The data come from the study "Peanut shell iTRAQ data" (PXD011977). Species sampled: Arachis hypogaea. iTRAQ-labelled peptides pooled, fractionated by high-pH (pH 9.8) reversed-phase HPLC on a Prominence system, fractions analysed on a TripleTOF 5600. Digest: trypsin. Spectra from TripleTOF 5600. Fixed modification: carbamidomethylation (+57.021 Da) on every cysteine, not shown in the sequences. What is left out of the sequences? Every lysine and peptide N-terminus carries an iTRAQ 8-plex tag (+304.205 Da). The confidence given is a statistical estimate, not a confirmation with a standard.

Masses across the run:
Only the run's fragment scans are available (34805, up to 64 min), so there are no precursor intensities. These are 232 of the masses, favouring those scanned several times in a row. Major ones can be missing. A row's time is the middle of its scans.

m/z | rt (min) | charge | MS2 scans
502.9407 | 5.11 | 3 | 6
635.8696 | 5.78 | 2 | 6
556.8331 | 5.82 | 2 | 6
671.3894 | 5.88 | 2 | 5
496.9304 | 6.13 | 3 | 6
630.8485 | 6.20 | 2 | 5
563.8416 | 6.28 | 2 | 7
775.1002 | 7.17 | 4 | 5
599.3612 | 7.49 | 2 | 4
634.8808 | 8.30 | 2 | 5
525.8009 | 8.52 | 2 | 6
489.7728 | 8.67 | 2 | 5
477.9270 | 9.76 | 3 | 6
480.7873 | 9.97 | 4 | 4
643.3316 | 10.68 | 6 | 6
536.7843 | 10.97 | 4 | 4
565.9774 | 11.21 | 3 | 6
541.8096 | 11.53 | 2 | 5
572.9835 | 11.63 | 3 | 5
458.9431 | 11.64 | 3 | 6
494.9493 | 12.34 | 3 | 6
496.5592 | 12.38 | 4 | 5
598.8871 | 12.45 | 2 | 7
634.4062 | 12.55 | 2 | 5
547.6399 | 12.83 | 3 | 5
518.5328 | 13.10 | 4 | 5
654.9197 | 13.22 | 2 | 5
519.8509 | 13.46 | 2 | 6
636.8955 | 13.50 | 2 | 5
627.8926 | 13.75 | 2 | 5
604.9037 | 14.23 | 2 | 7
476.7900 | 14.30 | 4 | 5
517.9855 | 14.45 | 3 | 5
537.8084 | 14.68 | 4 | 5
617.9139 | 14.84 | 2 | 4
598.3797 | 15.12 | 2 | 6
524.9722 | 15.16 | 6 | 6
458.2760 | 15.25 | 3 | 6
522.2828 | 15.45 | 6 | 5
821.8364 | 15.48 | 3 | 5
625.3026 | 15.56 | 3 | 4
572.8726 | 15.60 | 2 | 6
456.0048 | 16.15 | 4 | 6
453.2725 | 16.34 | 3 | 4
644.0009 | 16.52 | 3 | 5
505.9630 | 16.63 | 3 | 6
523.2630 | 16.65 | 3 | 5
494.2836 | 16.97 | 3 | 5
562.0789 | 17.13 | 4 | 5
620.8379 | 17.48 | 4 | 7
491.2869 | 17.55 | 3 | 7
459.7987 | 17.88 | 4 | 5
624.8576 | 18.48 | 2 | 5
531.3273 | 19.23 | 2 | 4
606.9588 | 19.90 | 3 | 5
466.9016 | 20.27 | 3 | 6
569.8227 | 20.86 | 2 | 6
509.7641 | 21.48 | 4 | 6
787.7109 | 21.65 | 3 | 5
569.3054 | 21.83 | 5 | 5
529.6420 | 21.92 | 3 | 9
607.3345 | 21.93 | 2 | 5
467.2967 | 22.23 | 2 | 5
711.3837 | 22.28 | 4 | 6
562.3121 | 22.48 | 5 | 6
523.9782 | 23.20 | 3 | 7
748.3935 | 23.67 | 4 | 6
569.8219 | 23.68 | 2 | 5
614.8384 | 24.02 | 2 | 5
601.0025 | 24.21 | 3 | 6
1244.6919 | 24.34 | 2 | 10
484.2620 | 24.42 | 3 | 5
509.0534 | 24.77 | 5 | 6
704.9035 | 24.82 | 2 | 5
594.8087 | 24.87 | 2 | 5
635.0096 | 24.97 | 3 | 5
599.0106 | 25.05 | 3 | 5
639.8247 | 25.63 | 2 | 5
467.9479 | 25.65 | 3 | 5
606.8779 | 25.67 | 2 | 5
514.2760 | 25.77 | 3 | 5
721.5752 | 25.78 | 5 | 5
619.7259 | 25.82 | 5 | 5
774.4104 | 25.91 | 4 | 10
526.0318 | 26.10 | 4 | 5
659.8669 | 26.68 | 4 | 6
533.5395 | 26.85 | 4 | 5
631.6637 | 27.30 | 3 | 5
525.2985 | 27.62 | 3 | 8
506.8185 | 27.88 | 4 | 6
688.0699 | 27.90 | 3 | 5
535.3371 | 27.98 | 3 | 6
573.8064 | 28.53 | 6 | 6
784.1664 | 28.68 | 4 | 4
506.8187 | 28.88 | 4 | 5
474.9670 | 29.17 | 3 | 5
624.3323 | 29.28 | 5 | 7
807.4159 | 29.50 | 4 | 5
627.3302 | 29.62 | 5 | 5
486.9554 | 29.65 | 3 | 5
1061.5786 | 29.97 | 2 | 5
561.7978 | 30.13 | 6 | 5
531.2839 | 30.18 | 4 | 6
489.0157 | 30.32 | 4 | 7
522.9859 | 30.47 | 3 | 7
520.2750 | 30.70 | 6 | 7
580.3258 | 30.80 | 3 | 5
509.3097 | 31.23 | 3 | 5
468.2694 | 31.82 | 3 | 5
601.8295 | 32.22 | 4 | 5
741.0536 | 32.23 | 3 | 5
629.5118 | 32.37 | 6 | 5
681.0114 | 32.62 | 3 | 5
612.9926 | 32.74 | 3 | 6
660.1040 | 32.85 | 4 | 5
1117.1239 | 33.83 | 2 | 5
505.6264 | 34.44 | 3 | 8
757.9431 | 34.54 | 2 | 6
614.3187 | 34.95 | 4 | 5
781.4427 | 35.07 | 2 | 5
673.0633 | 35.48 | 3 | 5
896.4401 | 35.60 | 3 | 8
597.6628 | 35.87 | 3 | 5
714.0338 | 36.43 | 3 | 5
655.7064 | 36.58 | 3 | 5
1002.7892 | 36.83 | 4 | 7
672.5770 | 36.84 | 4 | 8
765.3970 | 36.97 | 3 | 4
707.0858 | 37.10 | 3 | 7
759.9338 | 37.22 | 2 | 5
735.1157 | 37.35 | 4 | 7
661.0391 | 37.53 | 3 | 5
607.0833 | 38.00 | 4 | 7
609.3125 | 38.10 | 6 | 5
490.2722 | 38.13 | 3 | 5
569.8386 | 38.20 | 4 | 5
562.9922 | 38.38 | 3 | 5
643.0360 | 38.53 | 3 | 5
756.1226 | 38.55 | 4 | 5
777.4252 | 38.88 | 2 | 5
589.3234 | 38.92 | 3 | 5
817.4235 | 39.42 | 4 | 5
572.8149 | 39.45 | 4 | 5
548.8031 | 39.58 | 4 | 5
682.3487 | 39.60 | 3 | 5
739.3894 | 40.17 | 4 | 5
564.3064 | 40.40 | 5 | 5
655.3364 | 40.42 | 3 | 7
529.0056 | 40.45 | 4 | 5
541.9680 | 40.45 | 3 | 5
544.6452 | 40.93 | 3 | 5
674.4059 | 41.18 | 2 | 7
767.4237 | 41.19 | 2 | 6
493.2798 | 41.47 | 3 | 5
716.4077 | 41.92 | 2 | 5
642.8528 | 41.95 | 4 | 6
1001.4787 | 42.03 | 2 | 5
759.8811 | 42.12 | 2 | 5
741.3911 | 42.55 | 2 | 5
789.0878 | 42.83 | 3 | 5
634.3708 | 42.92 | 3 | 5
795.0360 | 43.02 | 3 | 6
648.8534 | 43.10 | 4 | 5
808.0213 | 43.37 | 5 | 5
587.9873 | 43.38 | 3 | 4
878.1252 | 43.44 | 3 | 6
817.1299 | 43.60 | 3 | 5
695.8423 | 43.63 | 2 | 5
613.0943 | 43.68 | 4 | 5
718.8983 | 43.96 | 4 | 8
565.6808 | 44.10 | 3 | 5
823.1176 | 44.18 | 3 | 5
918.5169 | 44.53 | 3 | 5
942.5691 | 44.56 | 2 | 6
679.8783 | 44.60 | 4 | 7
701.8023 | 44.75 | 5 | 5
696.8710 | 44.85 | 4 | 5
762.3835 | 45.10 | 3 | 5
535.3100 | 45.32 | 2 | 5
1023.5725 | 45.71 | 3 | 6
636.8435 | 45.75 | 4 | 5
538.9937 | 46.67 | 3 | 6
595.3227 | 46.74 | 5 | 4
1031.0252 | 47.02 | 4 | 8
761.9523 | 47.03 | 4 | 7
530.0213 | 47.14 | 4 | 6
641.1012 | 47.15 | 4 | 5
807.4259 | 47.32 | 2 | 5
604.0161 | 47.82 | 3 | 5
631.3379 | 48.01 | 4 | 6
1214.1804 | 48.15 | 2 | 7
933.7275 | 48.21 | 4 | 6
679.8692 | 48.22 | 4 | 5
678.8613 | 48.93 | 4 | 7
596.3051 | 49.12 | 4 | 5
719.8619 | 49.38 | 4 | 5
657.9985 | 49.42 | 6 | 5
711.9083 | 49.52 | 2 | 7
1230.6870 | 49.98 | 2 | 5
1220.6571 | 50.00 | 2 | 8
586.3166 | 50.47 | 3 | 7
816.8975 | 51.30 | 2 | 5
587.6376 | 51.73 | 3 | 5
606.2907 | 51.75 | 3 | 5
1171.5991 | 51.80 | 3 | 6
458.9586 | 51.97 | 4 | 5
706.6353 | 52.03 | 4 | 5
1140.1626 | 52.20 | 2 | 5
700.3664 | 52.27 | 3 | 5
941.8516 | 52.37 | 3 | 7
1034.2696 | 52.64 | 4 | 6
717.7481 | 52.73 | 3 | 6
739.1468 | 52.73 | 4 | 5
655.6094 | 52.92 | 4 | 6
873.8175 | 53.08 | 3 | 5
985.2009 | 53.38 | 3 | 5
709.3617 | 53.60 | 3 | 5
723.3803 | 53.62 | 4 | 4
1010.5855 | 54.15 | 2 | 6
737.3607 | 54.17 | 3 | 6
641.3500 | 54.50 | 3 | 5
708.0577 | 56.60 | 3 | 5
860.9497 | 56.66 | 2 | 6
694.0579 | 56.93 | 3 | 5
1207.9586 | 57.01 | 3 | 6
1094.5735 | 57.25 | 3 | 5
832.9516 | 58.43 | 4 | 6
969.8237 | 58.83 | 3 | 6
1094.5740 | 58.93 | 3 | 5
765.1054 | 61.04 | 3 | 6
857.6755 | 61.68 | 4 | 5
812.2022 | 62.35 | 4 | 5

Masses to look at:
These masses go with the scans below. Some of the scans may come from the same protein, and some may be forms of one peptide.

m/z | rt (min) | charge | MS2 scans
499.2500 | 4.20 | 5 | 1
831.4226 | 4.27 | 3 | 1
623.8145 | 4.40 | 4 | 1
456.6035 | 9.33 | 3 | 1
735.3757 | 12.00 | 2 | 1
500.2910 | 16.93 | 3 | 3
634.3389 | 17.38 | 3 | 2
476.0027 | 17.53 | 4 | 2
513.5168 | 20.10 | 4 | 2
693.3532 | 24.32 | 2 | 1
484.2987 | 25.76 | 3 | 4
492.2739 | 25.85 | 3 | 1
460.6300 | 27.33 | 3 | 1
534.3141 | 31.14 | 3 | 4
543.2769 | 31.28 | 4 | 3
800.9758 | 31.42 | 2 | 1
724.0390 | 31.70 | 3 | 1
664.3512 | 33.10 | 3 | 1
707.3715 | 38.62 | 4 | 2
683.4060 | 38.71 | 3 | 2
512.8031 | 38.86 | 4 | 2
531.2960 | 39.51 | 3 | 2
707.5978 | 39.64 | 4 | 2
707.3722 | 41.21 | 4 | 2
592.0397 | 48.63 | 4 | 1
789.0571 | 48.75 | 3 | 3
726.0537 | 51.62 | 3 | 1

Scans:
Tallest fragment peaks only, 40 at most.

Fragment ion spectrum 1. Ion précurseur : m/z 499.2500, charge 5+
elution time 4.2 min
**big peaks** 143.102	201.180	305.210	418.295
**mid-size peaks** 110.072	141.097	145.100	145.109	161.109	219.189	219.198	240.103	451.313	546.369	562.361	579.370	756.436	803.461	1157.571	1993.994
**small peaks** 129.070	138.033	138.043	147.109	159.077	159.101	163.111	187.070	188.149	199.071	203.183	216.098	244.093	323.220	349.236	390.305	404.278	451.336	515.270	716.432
Explained peaks: 305.21 whole tag, 418.30 b1, 451.31 y1, 803.46 y4, 110.07 H immonium, 579.37 y2, 1157.57 y7-NH3, 716.43 y3, 390.31 a1, 515.27 y6-NH3++
Peptide: LQGEDQSQQQQDSHQK
Match probability: 90%
Protein: Cupin type-1 domain-containing protein (Ahy_A06g027730, A0A445CPR0)

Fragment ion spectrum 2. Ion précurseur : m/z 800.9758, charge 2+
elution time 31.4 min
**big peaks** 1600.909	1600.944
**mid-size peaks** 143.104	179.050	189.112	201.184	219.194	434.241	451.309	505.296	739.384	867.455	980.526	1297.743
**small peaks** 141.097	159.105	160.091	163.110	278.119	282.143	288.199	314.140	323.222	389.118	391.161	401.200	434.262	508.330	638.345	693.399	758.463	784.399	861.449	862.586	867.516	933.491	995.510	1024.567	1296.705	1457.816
Explained peaks: 1600.94 precursor, 739.38 b4, 980.53 b7, 505.30 b2, 867.46 b6, 508.33 y2, 434.26 b1
Peptide: EAYAAGLLGK
Match probability: 90%
Protein: NADH dehydrogenase [ubiquinone] flavoprotein 1, mitochondrial (DS421_19g659390, A0A6B9VDM5)

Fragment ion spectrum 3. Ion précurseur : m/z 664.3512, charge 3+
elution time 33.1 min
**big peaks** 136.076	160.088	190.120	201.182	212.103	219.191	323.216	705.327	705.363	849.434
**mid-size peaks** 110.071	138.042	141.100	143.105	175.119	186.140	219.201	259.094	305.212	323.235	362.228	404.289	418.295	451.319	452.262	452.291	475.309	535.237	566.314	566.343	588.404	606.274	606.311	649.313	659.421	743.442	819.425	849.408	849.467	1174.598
Explained peaks: 849.43 b5, 705.36 y7, 566.31 b2, 175.12 y1, 606.27 y6, 535.24 y5
Peptide: FNPGEPNLLVASASDR
Match probability: 90%
Protein: DDB1- and CUL4-associated factor 13 (Ahy_B07g088042, A0A444YDI7)

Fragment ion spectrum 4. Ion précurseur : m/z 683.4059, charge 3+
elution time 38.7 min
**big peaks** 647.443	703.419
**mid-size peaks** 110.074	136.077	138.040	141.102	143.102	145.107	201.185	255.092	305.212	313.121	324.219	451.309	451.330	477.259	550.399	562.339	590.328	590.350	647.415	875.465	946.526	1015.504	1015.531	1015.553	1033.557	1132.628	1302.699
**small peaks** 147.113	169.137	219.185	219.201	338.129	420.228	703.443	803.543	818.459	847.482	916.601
Explained peaks: 647.44 y3, 703.42 b4, 1015.53 b8-H2O, 946.53 b7, 875.47 b6, 1033.56 b8, 1132.63 b9, 1302.70 b11, 477.26 b2, 562.34 a3, 324.22 y3++, 305.21 whole tag, 590.35 b3, 803.54 y5, 916.60 y6, 847.48 a6, 818.46 b5
Peptide: DGLLN(deam)GASVLGVPVK
Match probability: 99%
Protein: 2-C-methyl-D-erythritol 4-phosphate cytidylyltransferase, chloroplastic (Ahy_B01g056256, A0A445AYE6)

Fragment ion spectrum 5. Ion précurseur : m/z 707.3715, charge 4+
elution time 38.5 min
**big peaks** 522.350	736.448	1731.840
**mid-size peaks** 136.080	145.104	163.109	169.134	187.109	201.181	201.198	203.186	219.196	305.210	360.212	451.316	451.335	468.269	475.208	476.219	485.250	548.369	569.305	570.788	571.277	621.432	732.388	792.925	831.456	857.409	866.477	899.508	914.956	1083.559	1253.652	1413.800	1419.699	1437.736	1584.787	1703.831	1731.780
Explained peaks: 522.35 y2, 1731.84 b12, 736.45 y4, 451.32 y1, 1437.74 b10-H2O, 621.43 y3, 899.51 y5, 1584.79 b11-H2O, 831.46 b4, 360.21 y4-NH3++, 732.39 b3, 468.27 b1, 1253.65 b8, 1083.56 b6, 857.41 b12-H2O++, 570.79 b7++, 914.96 b13++
Peptide: YTYVHN(deam)GLTTFEPVYDVAK
Match probability: 90%
Protein: Uncharacterized protein (Ahy_B06g086102, A0A444YWP8)

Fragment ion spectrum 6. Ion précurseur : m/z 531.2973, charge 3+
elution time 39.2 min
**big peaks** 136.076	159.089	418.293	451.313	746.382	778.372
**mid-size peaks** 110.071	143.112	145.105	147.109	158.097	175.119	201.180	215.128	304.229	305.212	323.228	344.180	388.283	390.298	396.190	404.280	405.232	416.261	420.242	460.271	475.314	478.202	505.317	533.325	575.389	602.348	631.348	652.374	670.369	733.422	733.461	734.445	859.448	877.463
Explained peaks: 418.29 b1, 746.38 y7, 305.21 whole tag, 175.12 y1, 631.35 y6, 390.30 a1, 416.26 y4, 859.45 y8
Peptide: ILSDIDSQAGLR
Match probability: 50%
Runners-up: LLSDIDSQAGLR [50%]
Protein: Benzyl alcohol O-benzoyltransferase (Ahy_A09g044343, A0A445BJY0)

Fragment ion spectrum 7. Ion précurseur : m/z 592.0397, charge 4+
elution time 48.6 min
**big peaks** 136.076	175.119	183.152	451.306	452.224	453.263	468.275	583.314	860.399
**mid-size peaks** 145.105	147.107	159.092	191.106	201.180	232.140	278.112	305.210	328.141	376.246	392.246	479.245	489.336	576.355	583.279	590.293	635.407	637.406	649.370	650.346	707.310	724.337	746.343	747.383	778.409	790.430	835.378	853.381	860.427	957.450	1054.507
Explained peaks: 860.40 b4, 136.08 Y immonium, 175.12 y1, 452.22 y4, 468.28 b1, 853.38 y8, 724.34 y7, 305.21 whole tag, 707.31 y7-NH3, 232.14 y2, 278.11 internal-YN
Peptide: YDYNPLLESLEGNTGYGR
Match probability: 99%
Protein: Alpha-1,4 glucan phosphorylase (Ahy_B01g051884, A0A445AN05)

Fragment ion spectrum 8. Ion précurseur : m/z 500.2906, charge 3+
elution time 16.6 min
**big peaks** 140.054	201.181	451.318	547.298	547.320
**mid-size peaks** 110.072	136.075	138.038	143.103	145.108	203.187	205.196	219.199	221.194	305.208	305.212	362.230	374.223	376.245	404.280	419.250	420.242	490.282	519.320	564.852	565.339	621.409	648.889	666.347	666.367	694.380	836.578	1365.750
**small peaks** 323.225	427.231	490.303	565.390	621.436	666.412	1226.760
Explained peaks: 451.32 y1, 547.32 b4, 694.38 b5, 305.21 whole tag, 419.25 b2, 519.32 a4, 362.23 b1, 621.44 y3
Peptide: GGAGFPSGLK
Match probability: 98%
Protein: NADH dehydrogenase [ubiquinone] flavoprotein 1, mitochondrial (DS421_19g659390, A0A6B9VDM5)

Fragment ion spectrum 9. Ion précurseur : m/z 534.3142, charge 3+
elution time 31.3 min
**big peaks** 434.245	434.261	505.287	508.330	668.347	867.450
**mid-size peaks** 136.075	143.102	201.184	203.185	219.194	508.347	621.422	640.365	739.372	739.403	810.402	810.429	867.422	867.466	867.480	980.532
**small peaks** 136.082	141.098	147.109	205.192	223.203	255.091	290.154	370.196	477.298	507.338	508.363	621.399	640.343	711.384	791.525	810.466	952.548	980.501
The same neutral mass as scan 2, in a different charge state and at about the same time. The peaks in common include that scan's b1, b2, b6 and b7.
Explained peaks: 668.35 b3, 505.29 b2, 867.45 b6, 434.26 b1, 508.35 y2, 980.53 b7, 621.42 y3, 739.40 b4, 810.43 b5, 640.37 a3, 136.08 Y immonium, 791.53 y5, 477.30 a2
Peptide: EAYAAGLLGK
Match probability: 99%
Protein: NADH dehydrogenase [ubiquinone] flavoprotein 1, mitochondrial (DS421_19g659390, A0A6B9VDM5)

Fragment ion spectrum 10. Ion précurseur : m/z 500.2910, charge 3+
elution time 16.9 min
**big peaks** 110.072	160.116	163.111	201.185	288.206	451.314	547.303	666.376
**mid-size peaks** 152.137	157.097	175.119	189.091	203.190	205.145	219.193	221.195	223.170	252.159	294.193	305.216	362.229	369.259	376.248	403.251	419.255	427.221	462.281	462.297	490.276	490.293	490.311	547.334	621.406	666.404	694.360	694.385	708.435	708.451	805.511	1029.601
The same precursor as scan 8 and at about the same time. The peaks in common include scan 8's b1, b2, b5 and y1.
Explained peaks: 547.30 b4, 451.31 y1, 419.26 b2, 708.45 y4, 694.39 b5, 362.23 b1, 490.29 b3, 462.30 a3, 403.25 y5++, 805.51 y5
Peptide: GGAGFPSGLK
Match probability: 99%
Protein: NADH dehydrogenase [ubiquinone] flavoprotein 1, mitochondrial (DS421_19g659390, A0A6B9VDM5)

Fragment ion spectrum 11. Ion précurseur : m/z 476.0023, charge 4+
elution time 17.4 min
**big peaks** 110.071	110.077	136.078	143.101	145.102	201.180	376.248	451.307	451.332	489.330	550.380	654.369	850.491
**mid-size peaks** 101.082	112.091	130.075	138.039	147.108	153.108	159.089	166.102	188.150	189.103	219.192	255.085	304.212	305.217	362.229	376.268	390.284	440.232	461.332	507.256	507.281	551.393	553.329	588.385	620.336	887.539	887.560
Explained peaks: 110.07 H immonium, 850.49 y7, 654.37 y5, 507.28 b2, 440.23 y3, 553.33 y4
Peptide: SDLVATCPVTLQHR
Match probability: 90%
Protein: Osmotin-like protein (Ahy_A03g016759, A0A445E480)

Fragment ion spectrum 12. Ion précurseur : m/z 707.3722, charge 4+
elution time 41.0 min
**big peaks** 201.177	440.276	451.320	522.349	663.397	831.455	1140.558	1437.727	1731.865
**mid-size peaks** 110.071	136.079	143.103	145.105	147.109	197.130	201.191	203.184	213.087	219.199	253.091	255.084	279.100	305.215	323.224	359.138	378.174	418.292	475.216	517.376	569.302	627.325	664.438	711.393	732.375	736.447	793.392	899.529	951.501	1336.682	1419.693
Same precursor as scan 5, but 3 min later. The peaks in common include scan 5's b3, b4, b12, y1, y2, y4 and y5.
Explained peaks: 522.35 y2, 451.32 y1, 1140.56 b7, 1731.87 b12, 831.46 b4, 440.28 a1, 1437.73 b10-H2O, 732.38 b3, 136.08 Y immonium, 736.45 y4, 627.33 b8++, 475.22 internal-TFEP, 1336.68 b9-H2O, 899.53 y5, 253.09 internal-HN(deam), 197.13 internal-PV, 110.07 H immonium, 793.39 b11-NH3++
Peptide: YTYVHN(deam)GLTTFEPVYDVAK
Match probability: 95%
Protein: Uncharacterized protein (Ahy_B06g086102, A0A444YWP8)

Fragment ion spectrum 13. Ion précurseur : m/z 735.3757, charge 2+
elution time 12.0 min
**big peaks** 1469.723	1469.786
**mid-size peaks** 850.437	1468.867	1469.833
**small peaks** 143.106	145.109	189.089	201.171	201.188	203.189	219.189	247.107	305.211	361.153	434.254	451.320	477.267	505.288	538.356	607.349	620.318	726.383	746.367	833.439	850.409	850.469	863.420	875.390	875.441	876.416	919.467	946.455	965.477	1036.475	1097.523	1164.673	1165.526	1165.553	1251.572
Explained peaks: 850.44 y7, 434.25 b1, 620.32 b3, 965.48 y8, 607.35 y5, 305.21 whole tag, 1097.52 b7, 726.38 precursor-H2O++, 505.29 b2, 863.42 b5
Peptide: EAN(deam)NESFVVR
Match probability: 65%
Runners-up: other [35%]
Protein: 2-C-methyl-D-erythritol 4-phosphate cytidylyltransferase, chloroplastic (Ahy_B01g056256, A0A445AYE6), if the peptide is right

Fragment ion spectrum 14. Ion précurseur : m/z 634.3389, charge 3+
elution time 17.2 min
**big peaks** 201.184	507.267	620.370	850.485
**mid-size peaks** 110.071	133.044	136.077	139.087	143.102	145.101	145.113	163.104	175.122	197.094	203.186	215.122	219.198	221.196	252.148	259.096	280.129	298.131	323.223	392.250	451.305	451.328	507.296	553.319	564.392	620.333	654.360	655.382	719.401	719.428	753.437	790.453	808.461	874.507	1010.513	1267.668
Same neutral mass as scan 11, in a different charge state and at about the same time. The peaks in common include that scan's y4, y5 and y7.
Explained peaks: 850.49 y7, 507.27 b2, 110.07 H immonium, 719.43 b4, 753.44 y6, 654.36 y5, 790.45 b5, 133.04 C(cam) immonium, 175.12 y1, 1010.51 y8, 553.32 y4, 392.25 b1
Peptide: SDLVATCPVTLQHR
Match probability: 99%
Protein: Osmotin-like protein (Ahy_A03g016759, A0A445E480)

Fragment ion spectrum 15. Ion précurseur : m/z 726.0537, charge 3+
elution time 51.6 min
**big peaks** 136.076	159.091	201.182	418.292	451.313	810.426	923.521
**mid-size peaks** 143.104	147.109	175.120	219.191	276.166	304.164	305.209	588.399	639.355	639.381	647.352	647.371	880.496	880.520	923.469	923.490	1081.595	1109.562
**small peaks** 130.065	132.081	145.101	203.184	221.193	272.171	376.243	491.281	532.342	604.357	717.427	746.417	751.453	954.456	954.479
Explained peaks: 159.09 W immonium, 418.29 b1, 136.08 Y immonium, 923.52 b5, 810.43 b4, 451.31 y1, 647.37 b3, 639.38 y3, 532.34 b2, 954.48 y6
Peptide: LNDYLWIAEDGMK
Match probability: 99%
Protein: Terpene cyclase/mutase family member (Ahy_B10g102393, A0A444X1S1)

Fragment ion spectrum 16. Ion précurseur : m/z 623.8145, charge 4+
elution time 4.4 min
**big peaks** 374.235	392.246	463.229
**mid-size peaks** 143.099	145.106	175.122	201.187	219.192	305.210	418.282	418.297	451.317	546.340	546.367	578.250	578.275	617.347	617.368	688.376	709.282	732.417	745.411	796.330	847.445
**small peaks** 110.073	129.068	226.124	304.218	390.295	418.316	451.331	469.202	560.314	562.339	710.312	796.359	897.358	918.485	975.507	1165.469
Explained peaks: 418.30 b1, 305.21 whole tag, 451.32 y1, 732.42 b4, 847.45 b5, 975.51 b6, 918.49 y5, 110.07 H immonium
Peptide: LQGEDQSQQQQDSHQK
Match probability: 90%
Protein: Cupin type-1 domain-containing protein (Ahy_A06g027730, A0A445CPR0)

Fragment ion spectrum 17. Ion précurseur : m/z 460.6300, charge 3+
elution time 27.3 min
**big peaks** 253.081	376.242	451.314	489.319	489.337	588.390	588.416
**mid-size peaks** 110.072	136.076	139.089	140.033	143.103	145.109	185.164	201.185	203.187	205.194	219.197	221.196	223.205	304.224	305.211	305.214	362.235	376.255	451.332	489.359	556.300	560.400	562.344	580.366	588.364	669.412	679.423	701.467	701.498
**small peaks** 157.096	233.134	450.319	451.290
Explained peaks: 451.31 y1, 679.42 y3, 580.37 y2, 701.50 b4, 560.40 a3, 305.21 whole tag, 362.24 b1, 562.34 y2-H2O
Peptide: GLLLVEK
Match probability: 40%
Runners-up: other [60%]
Protein: STAS domain-containing protein (Ahy_A06g028595, A0A445CRF4), if the peptide is right

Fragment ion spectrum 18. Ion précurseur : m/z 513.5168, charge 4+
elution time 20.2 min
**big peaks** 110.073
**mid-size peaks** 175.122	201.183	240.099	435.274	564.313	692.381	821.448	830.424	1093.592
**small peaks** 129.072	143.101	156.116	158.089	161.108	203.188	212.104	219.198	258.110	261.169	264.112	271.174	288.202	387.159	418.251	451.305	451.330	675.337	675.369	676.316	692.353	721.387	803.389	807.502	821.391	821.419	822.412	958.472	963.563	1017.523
Explained peaks: 175.12 y1, 803.39 b12++, 721.39 b3
Peptide: REMQIASGNGEQALSR
Match probability: 40%
Runners-up: other [60%]
Protein: Glycosyl transferase 48 domain-containing protein (Ahy_A04g017258, A0A445DAK5), if the peptide is right

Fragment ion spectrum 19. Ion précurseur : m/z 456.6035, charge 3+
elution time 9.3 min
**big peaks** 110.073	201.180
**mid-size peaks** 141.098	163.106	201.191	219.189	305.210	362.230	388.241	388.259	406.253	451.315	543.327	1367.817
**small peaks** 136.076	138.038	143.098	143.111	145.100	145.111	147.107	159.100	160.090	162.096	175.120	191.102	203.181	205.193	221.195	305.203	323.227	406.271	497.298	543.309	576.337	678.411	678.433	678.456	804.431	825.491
Explained peaks: 110.07 H immonium, 451.32 y1, 406.25 b1, 543.33 b2, 1367.82 precursor, 678.46 y4, 804.43 b5
Peptide: THFGGLK
Match probability: 75%
Runners-up: other [25%]
Protein: NADH dehydrogenase [ubiquinone] flavoprotein 1, mitochondrial (DS421_19g659390, A0A6B9VDM5), if the peptide is right

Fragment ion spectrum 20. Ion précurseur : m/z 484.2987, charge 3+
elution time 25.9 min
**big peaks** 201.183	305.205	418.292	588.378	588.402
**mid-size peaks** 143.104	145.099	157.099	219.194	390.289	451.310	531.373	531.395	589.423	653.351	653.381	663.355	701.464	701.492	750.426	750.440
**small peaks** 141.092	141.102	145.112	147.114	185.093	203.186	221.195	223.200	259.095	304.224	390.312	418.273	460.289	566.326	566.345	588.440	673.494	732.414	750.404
Explained peaks: 418.29 b1, 588.40 b3, 653.38 y3, 451.31 y1, 750.43 y4, 701.49 b4, 531.37 b2, 566.35 y2, 673.49 a4, 732.41 y4-H2O
Peptide: LLGIPSDK
Match probability: 99%
Protein: Acetoacetyl-coenzyme A thiolase (ACAT, A0A0R4UZT6)

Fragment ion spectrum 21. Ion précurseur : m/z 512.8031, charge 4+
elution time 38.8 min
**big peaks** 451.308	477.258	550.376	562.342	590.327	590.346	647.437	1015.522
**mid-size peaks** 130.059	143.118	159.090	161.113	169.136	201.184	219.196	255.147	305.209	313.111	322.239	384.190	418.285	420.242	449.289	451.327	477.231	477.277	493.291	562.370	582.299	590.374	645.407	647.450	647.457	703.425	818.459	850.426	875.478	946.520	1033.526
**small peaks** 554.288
The same neutral mass as scan 4, in a different charge state and at about the same time. Recurring here: that scan's b2, b3, b4, b5, b6, b7 and y3.
Explained peaks: 647.44 y3, 477.26 b2, 590.35 b3, 1015.52 b8-H2O, 550.38 y2, 562.34 a3, 451.33 y1, 420.24 b1, 703.43 b4, 1033.53 b8, 946.52 b7, 875.48 b6, 818.46 b5
Peptide: DGLLN(deam)GASVLGVPVK
Match probability: 99%
Protein: 2-C-methyl-D-erythritol 4-phosphate cytidylyltransferase, chloroplastic (Ahy_B01g056256, A0A445AYE6)

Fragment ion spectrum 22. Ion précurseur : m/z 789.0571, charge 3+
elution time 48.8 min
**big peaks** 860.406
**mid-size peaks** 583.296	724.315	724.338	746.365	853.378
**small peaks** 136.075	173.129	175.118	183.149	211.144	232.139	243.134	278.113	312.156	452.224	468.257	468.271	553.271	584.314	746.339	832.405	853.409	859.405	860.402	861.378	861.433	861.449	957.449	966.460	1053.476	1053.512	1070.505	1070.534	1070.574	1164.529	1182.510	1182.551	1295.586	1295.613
The same neutral mass as scan 7, at another charge and at about the same time. Shared peaks include that scan's b1, b4, y1, y2, y4, y7 and y8.
Explained peaks: 860.41 b4, 583.30 b2, 853.38 y8, 724.34 y7, 746.37 b3, 1182.55 y11, 136.08 Y immonium, 1070.53 b6, 468.27 b1, 966.46 y9, 1053.51 y10, 957.45 b5, 183.15 internal-PL-CO, 1295.61 y12, 232.14 y2, 452.22 y4, 211.14 internal-PL, 243.13 internal-LE, 175.12 y1, 278.11 internal-YN, 553.27 y5, 832.41 a4, 1164.53 y11-H2O
Peptide: YDYNPLLESLEGNTGYGR
Match probability: 99%
Protein: Alpha-1,4 glucan phosphorylase (Ahy_B01g051884, A0A445AN05)

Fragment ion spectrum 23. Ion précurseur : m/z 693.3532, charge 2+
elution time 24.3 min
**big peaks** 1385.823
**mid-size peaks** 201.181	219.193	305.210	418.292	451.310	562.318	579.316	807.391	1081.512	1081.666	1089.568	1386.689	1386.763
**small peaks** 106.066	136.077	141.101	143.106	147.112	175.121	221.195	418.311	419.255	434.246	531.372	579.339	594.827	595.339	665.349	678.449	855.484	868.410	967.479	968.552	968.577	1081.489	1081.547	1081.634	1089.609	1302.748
Explained peaks: 305.21 whole tag, 579.32 y5, 807.39 b4, 419.26 b1, 967.48 y8, 175.12 y1
Peptide: NSWDFAVSR
Match probability: 90%
Protein: Uncharacterized protein (Ahy_B06g086102, A0A444YWP8)

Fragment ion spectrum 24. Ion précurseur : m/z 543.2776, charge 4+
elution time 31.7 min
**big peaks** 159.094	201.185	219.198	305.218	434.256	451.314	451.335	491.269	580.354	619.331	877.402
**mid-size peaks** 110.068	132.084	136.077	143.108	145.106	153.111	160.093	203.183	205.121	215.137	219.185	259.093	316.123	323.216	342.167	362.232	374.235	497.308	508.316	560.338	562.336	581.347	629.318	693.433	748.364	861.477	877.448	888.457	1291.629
Explained peaks: 159.09 W immonium, 451.31 y1, 434.26 b1, 877.40 b5, 619.33 b3, 491.27 b2, 580.35 y2, 748.36 b4, 693.43 y3, 562.34 y2-H2O
Peptide: EGQEEVAEDWLEK
Match probability: 99%
Protein: Alpha-1,4 glucan phosphorylase (Ahy_B01g051884, A0A445AN05)

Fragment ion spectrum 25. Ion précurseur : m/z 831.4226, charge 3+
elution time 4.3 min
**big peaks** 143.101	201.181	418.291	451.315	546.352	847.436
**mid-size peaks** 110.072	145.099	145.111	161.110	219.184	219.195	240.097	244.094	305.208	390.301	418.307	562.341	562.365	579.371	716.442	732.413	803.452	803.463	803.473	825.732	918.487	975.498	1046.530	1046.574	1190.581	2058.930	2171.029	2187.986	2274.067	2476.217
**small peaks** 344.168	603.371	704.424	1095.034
Same neutral mass as scan 16, at another charge and at about the same time. The peaks in common include that scan's b1, b4, b5, b6, y1 and y5.
Explained peaks: 418.29 b1, 546.35 b2, 451.32 y1, 847.44 b5, 975.50 b6, 579.37 y2, 110.07 H immonium, 305.21 whole tag, 562.34 y2-NH3, 732.41 b4, 918.49 y5, 1046.53 y6, 803.46 y4, 390.30 a1, 1190.58 b8, 825.73 precursor-NH3+++, 603.37 b3
Peptide: LQGEDQSQQQQDSHQK
Match probability: 99%
Protein: Cupin type-1 domain-containing protein (Ahy_A06g027730, A0A445CPR0)

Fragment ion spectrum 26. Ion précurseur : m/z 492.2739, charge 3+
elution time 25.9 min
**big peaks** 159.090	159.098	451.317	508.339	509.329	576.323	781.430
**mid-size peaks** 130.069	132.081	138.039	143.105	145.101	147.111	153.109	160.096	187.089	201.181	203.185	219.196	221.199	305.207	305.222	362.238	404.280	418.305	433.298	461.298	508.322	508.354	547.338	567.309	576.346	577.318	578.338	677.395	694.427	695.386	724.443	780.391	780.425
Explained peaks: 159.09 W immonium, 451.32 y1, 576.32 b3, 508.34 y2, 781.43 b5 iso1, 362.24 b1, 780.43 b5, 461.30 b2, 694.43 y3, 677.40 y3-NH3
Peptide: GVDFGWGK picked at isotope +1
Match probability: 99%
Protein: Benzyl alcohol O-benzoyltransferase (Ahy_A09g044343, A0A445BJY0)

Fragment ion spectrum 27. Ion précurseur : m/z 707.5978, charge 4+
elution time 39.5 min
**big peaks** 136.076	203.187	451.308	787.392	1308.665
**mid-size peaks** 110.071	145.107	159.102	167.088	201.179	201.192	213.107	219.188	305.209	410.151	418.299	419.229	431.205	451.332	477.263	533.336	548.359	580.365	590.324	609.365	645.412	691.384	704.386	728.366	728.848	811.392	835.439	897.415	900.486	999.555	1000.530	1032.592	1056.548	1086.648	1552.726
Explained peaks: 136.08 Y immonium, 1308.67 b9, 787.39 b4, 580.37 y2, 811.39 b12-H2O++, 728.37 b10++, 477.26 b2, 900.49 b5, 110.07 H immonium, 691.38 y3-NH3, 999.56 b6
Peptide: GDYFLVGHDFPSYMDAQEK
Match probability: 90%
Protein: Alpha-1,4 glucan phosphorylase (Ahy_B01g051884, A0A445AN05)

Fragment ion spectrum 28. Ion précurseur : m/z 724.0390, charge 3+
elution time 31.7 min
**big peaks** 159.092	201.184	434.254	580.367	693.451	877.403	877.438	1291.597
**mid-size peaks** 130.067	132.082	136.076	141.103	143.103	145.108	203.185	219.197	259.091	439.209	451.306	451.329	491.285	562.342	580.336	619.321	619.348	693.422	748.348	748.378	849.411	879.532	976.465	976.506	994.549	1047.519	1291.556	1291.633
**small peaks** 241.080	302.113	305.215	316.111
The same neutral mass as scan 24, at another charge and at about the same time. The peaks in common include that scan's b1, b4 and y2.
Explained peaks: 159.09 W immonium, 580.37 y2, 434.25 b1, 693.45 y3, 1291.60 b9, 976.51 b6, 562.34 y2-H2O, 1047.52 b7, 994.55 y5, 491.29 b2, 879.53 y4, 748.38 b4, 305.22 whole tag
Peptide: EGQEEVAEDWLEK
Match probability: 99%
Protein: Alpha-1,4 glucan phosphorylase (Ahy_B01g051884, A0A445AN05)

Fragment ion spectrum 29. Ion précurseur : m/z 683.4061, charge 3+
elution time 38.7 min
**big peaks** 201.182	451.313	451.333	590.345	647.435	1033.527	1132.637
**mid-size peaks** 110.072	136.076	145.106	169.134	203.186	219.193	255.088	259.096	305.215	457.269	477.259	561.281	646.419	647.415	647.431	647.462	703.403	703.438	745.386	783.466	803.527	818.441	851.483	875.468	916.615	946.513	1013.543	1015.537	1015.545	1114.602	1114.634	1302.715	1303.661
Same precursor as scan 4 and at about the same time. Recurring here: scan 4's b5, b6, b7, b9, b11, y3, y5 and y6.
Explained peaks: 451.31 y1, 590.35 b3, 647.44 y3, 1132.64 b9, 1033.53 b8, 1015.54 b8-H2O, 703.44 b4, 803.53 y5, 1302.72 b11, 946.51 b7, 1114.60 b9-H2O, 875.47 b6, 916.62 y6, 477.26 b2, 818.44 b5
Peptide: DGLLN(deam)GASVLGVPVK
Match probability: 99%
Protein: 2-C-methyl-D-erythritol 4-phosphate cytidylyltransferase, chloroplastic (Ahy_B01g056256, A0A445AYE6)

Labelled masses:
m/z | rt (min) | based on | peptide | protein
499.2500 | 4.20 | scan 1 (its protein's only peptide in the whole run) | LQGEDQSQQQQDSHQK | Cupin type-1 domain-containing protein (A0A445CPR0) (rests on one peptide)
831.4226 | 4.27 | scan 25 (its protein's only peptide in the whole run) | LQGEDQSQQQQDSHQK | Cupin type-1 domain-containing protein (A0A445CPR0) (rests on one peptide)
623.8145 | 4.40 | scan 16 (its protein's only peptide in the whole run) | LQGEDQSQQQQDSHQK | Cupin type-1 domain-containing protein (A0A445CPR0) (rests on one peptide)
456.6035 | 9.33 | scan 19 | THFGGLK (uncertain) | NADH dehydrogenase [ubiquinone] flavoprotein 1, mitochondrial (A0A6B9VDM5), if the peptide is right
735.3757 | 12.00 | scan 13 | EAN(deam)NESFVVR (uncertain) | 2-C-methyl-D-erythritol 4-phosphate cytidylyltransferase, chloroplastic (A0A445AYE6), if the peptide is right
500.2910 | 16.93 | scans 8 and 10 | GGAGFPSGLK | NADH dehydrogenase [ubiquinone] flavoprotein 1, mitochondrial (A0A6B9VDM5)
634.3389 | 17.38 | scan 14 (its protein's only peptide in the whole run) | SDLVATCPVTLQHR | Osmotin-like protein (A0A445E480) (rests on one peptide)
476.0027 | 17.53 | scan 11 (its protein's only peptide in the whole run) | SDLVATCPVTLQHR | Osmotin-like protein (A0A445E480) (rests on one peptide)
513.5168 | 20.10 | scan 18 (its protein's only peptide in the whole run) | REMQIASGNGEQALSR (only a guess) | Glycosyl transferase 48 domain-containing protein (A0A445DAK5), if the peptide is right (rests on one peptide)
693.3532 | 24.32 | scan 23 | NSWDFAVSR | Uncharacterized protein (A0A444YWP8)
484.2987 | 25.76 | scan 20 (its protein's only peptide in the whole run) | LLGIPSDK | ACAT (rests on one peptide)
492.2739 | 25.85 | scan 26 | GVDFGWGK picked at isotope +1 | Benzyl alcohol O-benzoyltransferase (A0A445BJY0)
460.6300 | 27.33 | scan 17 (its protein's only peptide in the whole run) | GLLLVEK (only a guess) | STAS domain-containing protein (A0A445CRF4), if the peptide is right (rests on one peptide)
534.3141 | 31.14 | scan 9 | EAYAAGLLGK | NADH dehydrogenase [ubiquinone] flavoprotein 1, mitochondrial (A0A6B9VDM5)
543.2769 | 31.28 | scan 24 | EGQEEVAEDWLEK | Alpha-1,4 glucan phosphorylase (A0A445AN05)
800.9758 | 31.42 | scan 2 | EAYAAGLLGK | NADH dehydrogenase [ubiquinone] flavoprotein 1, mitochondrial (A0A6B9VDM5)
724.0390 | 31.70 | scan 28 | EGQEEVAEDWLEK | Alpha-1,4 glucan phosphorylase (A0A445AN05)
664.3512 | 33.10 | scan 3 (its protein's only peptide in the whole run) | FNPGEPNLLVASASDR | DDB1- and CUL4-associated factor 13 (A0A444YDI7) (rests on one peptide)
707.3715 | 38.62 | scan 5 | YTYVHN(deam)GLTTFEPVYDVAK | Uncharacterized protein (A0A444YWP8)
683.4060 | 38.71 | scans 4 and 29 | DGLLN(deam)GASVLGVPVK | 2-C-methyl-D-erythritol 4-phosphate cytidylyltransferase, chloroplastic (A0A445AYE6)
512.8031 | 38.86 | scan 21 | DGLLN(deam)GASVLGVPVK | 2-C-methyl-D-erythritol 4-phosphate cytidylyltransferase, chloroplastic (A0A445AYE6)
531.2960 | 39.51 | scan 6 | ILSDIDSQAGLR (I or L uncertain) | Benzyl alcohol O-benzoyltransferase (A0A445BJY0)
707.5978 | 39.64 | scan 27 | GDYFLVGHDFPSYMDAQEK | Alpha-1,4 glucan phosphorylase (A0A445AN05)
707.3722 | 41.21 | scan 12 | YTYVHN(deam)GLTTFEPVYDVAK | Uncharacterized protein (A0A444YWP8)
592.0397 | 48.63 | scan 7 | YDYNPLLESLEGNTGYGR | Alpha-1,4 glucan phosphorylase (A0A445AN05)
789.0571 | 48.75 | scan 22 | YDYNPLLESLEGNTGYGR | Alpha-1,4 glucan phosphorylase (A0A445AN05)
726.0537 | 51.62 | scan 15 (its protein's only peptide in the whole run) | LNDYLWIAEDGMK | Terpene cyclase/mutase family member (A0A444X1S1) (rests on one peptide)

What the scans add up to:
- Scans 2, 8, 9 and 10: 2 peptides of NADH dehydrogenase [ubiquinone] flavoprotein 1, mitochondrial (DS421_19g659390, A0A6B9VDM5). These scans cover residues 109-118 and 195-204 of its 483 residues. Scan 19 may belong here too.
- Scans 5, 12 and 23: 2 peptides of Uncharacterized protein (Ahy_B06g086102, A0A444YWP8). These scans cover residues 127-154 of its 214 residues.
- Scans 6 and 26: 2 peptides of Benzyl alcohol O-benzoyltransferase (Ahy_A09g044343, A0A445BJY0). These scans cover residues 38-49 and 384-391 of its 451 residues.
- Scans 7, 22, 24, 27 and 28: 3 peptides of Alpha-1,4 glucan phosphorylase (Ahy_B01g051884, A0A445AN05). These scans cover residues 185-197 and 767-803 of its 850 residues.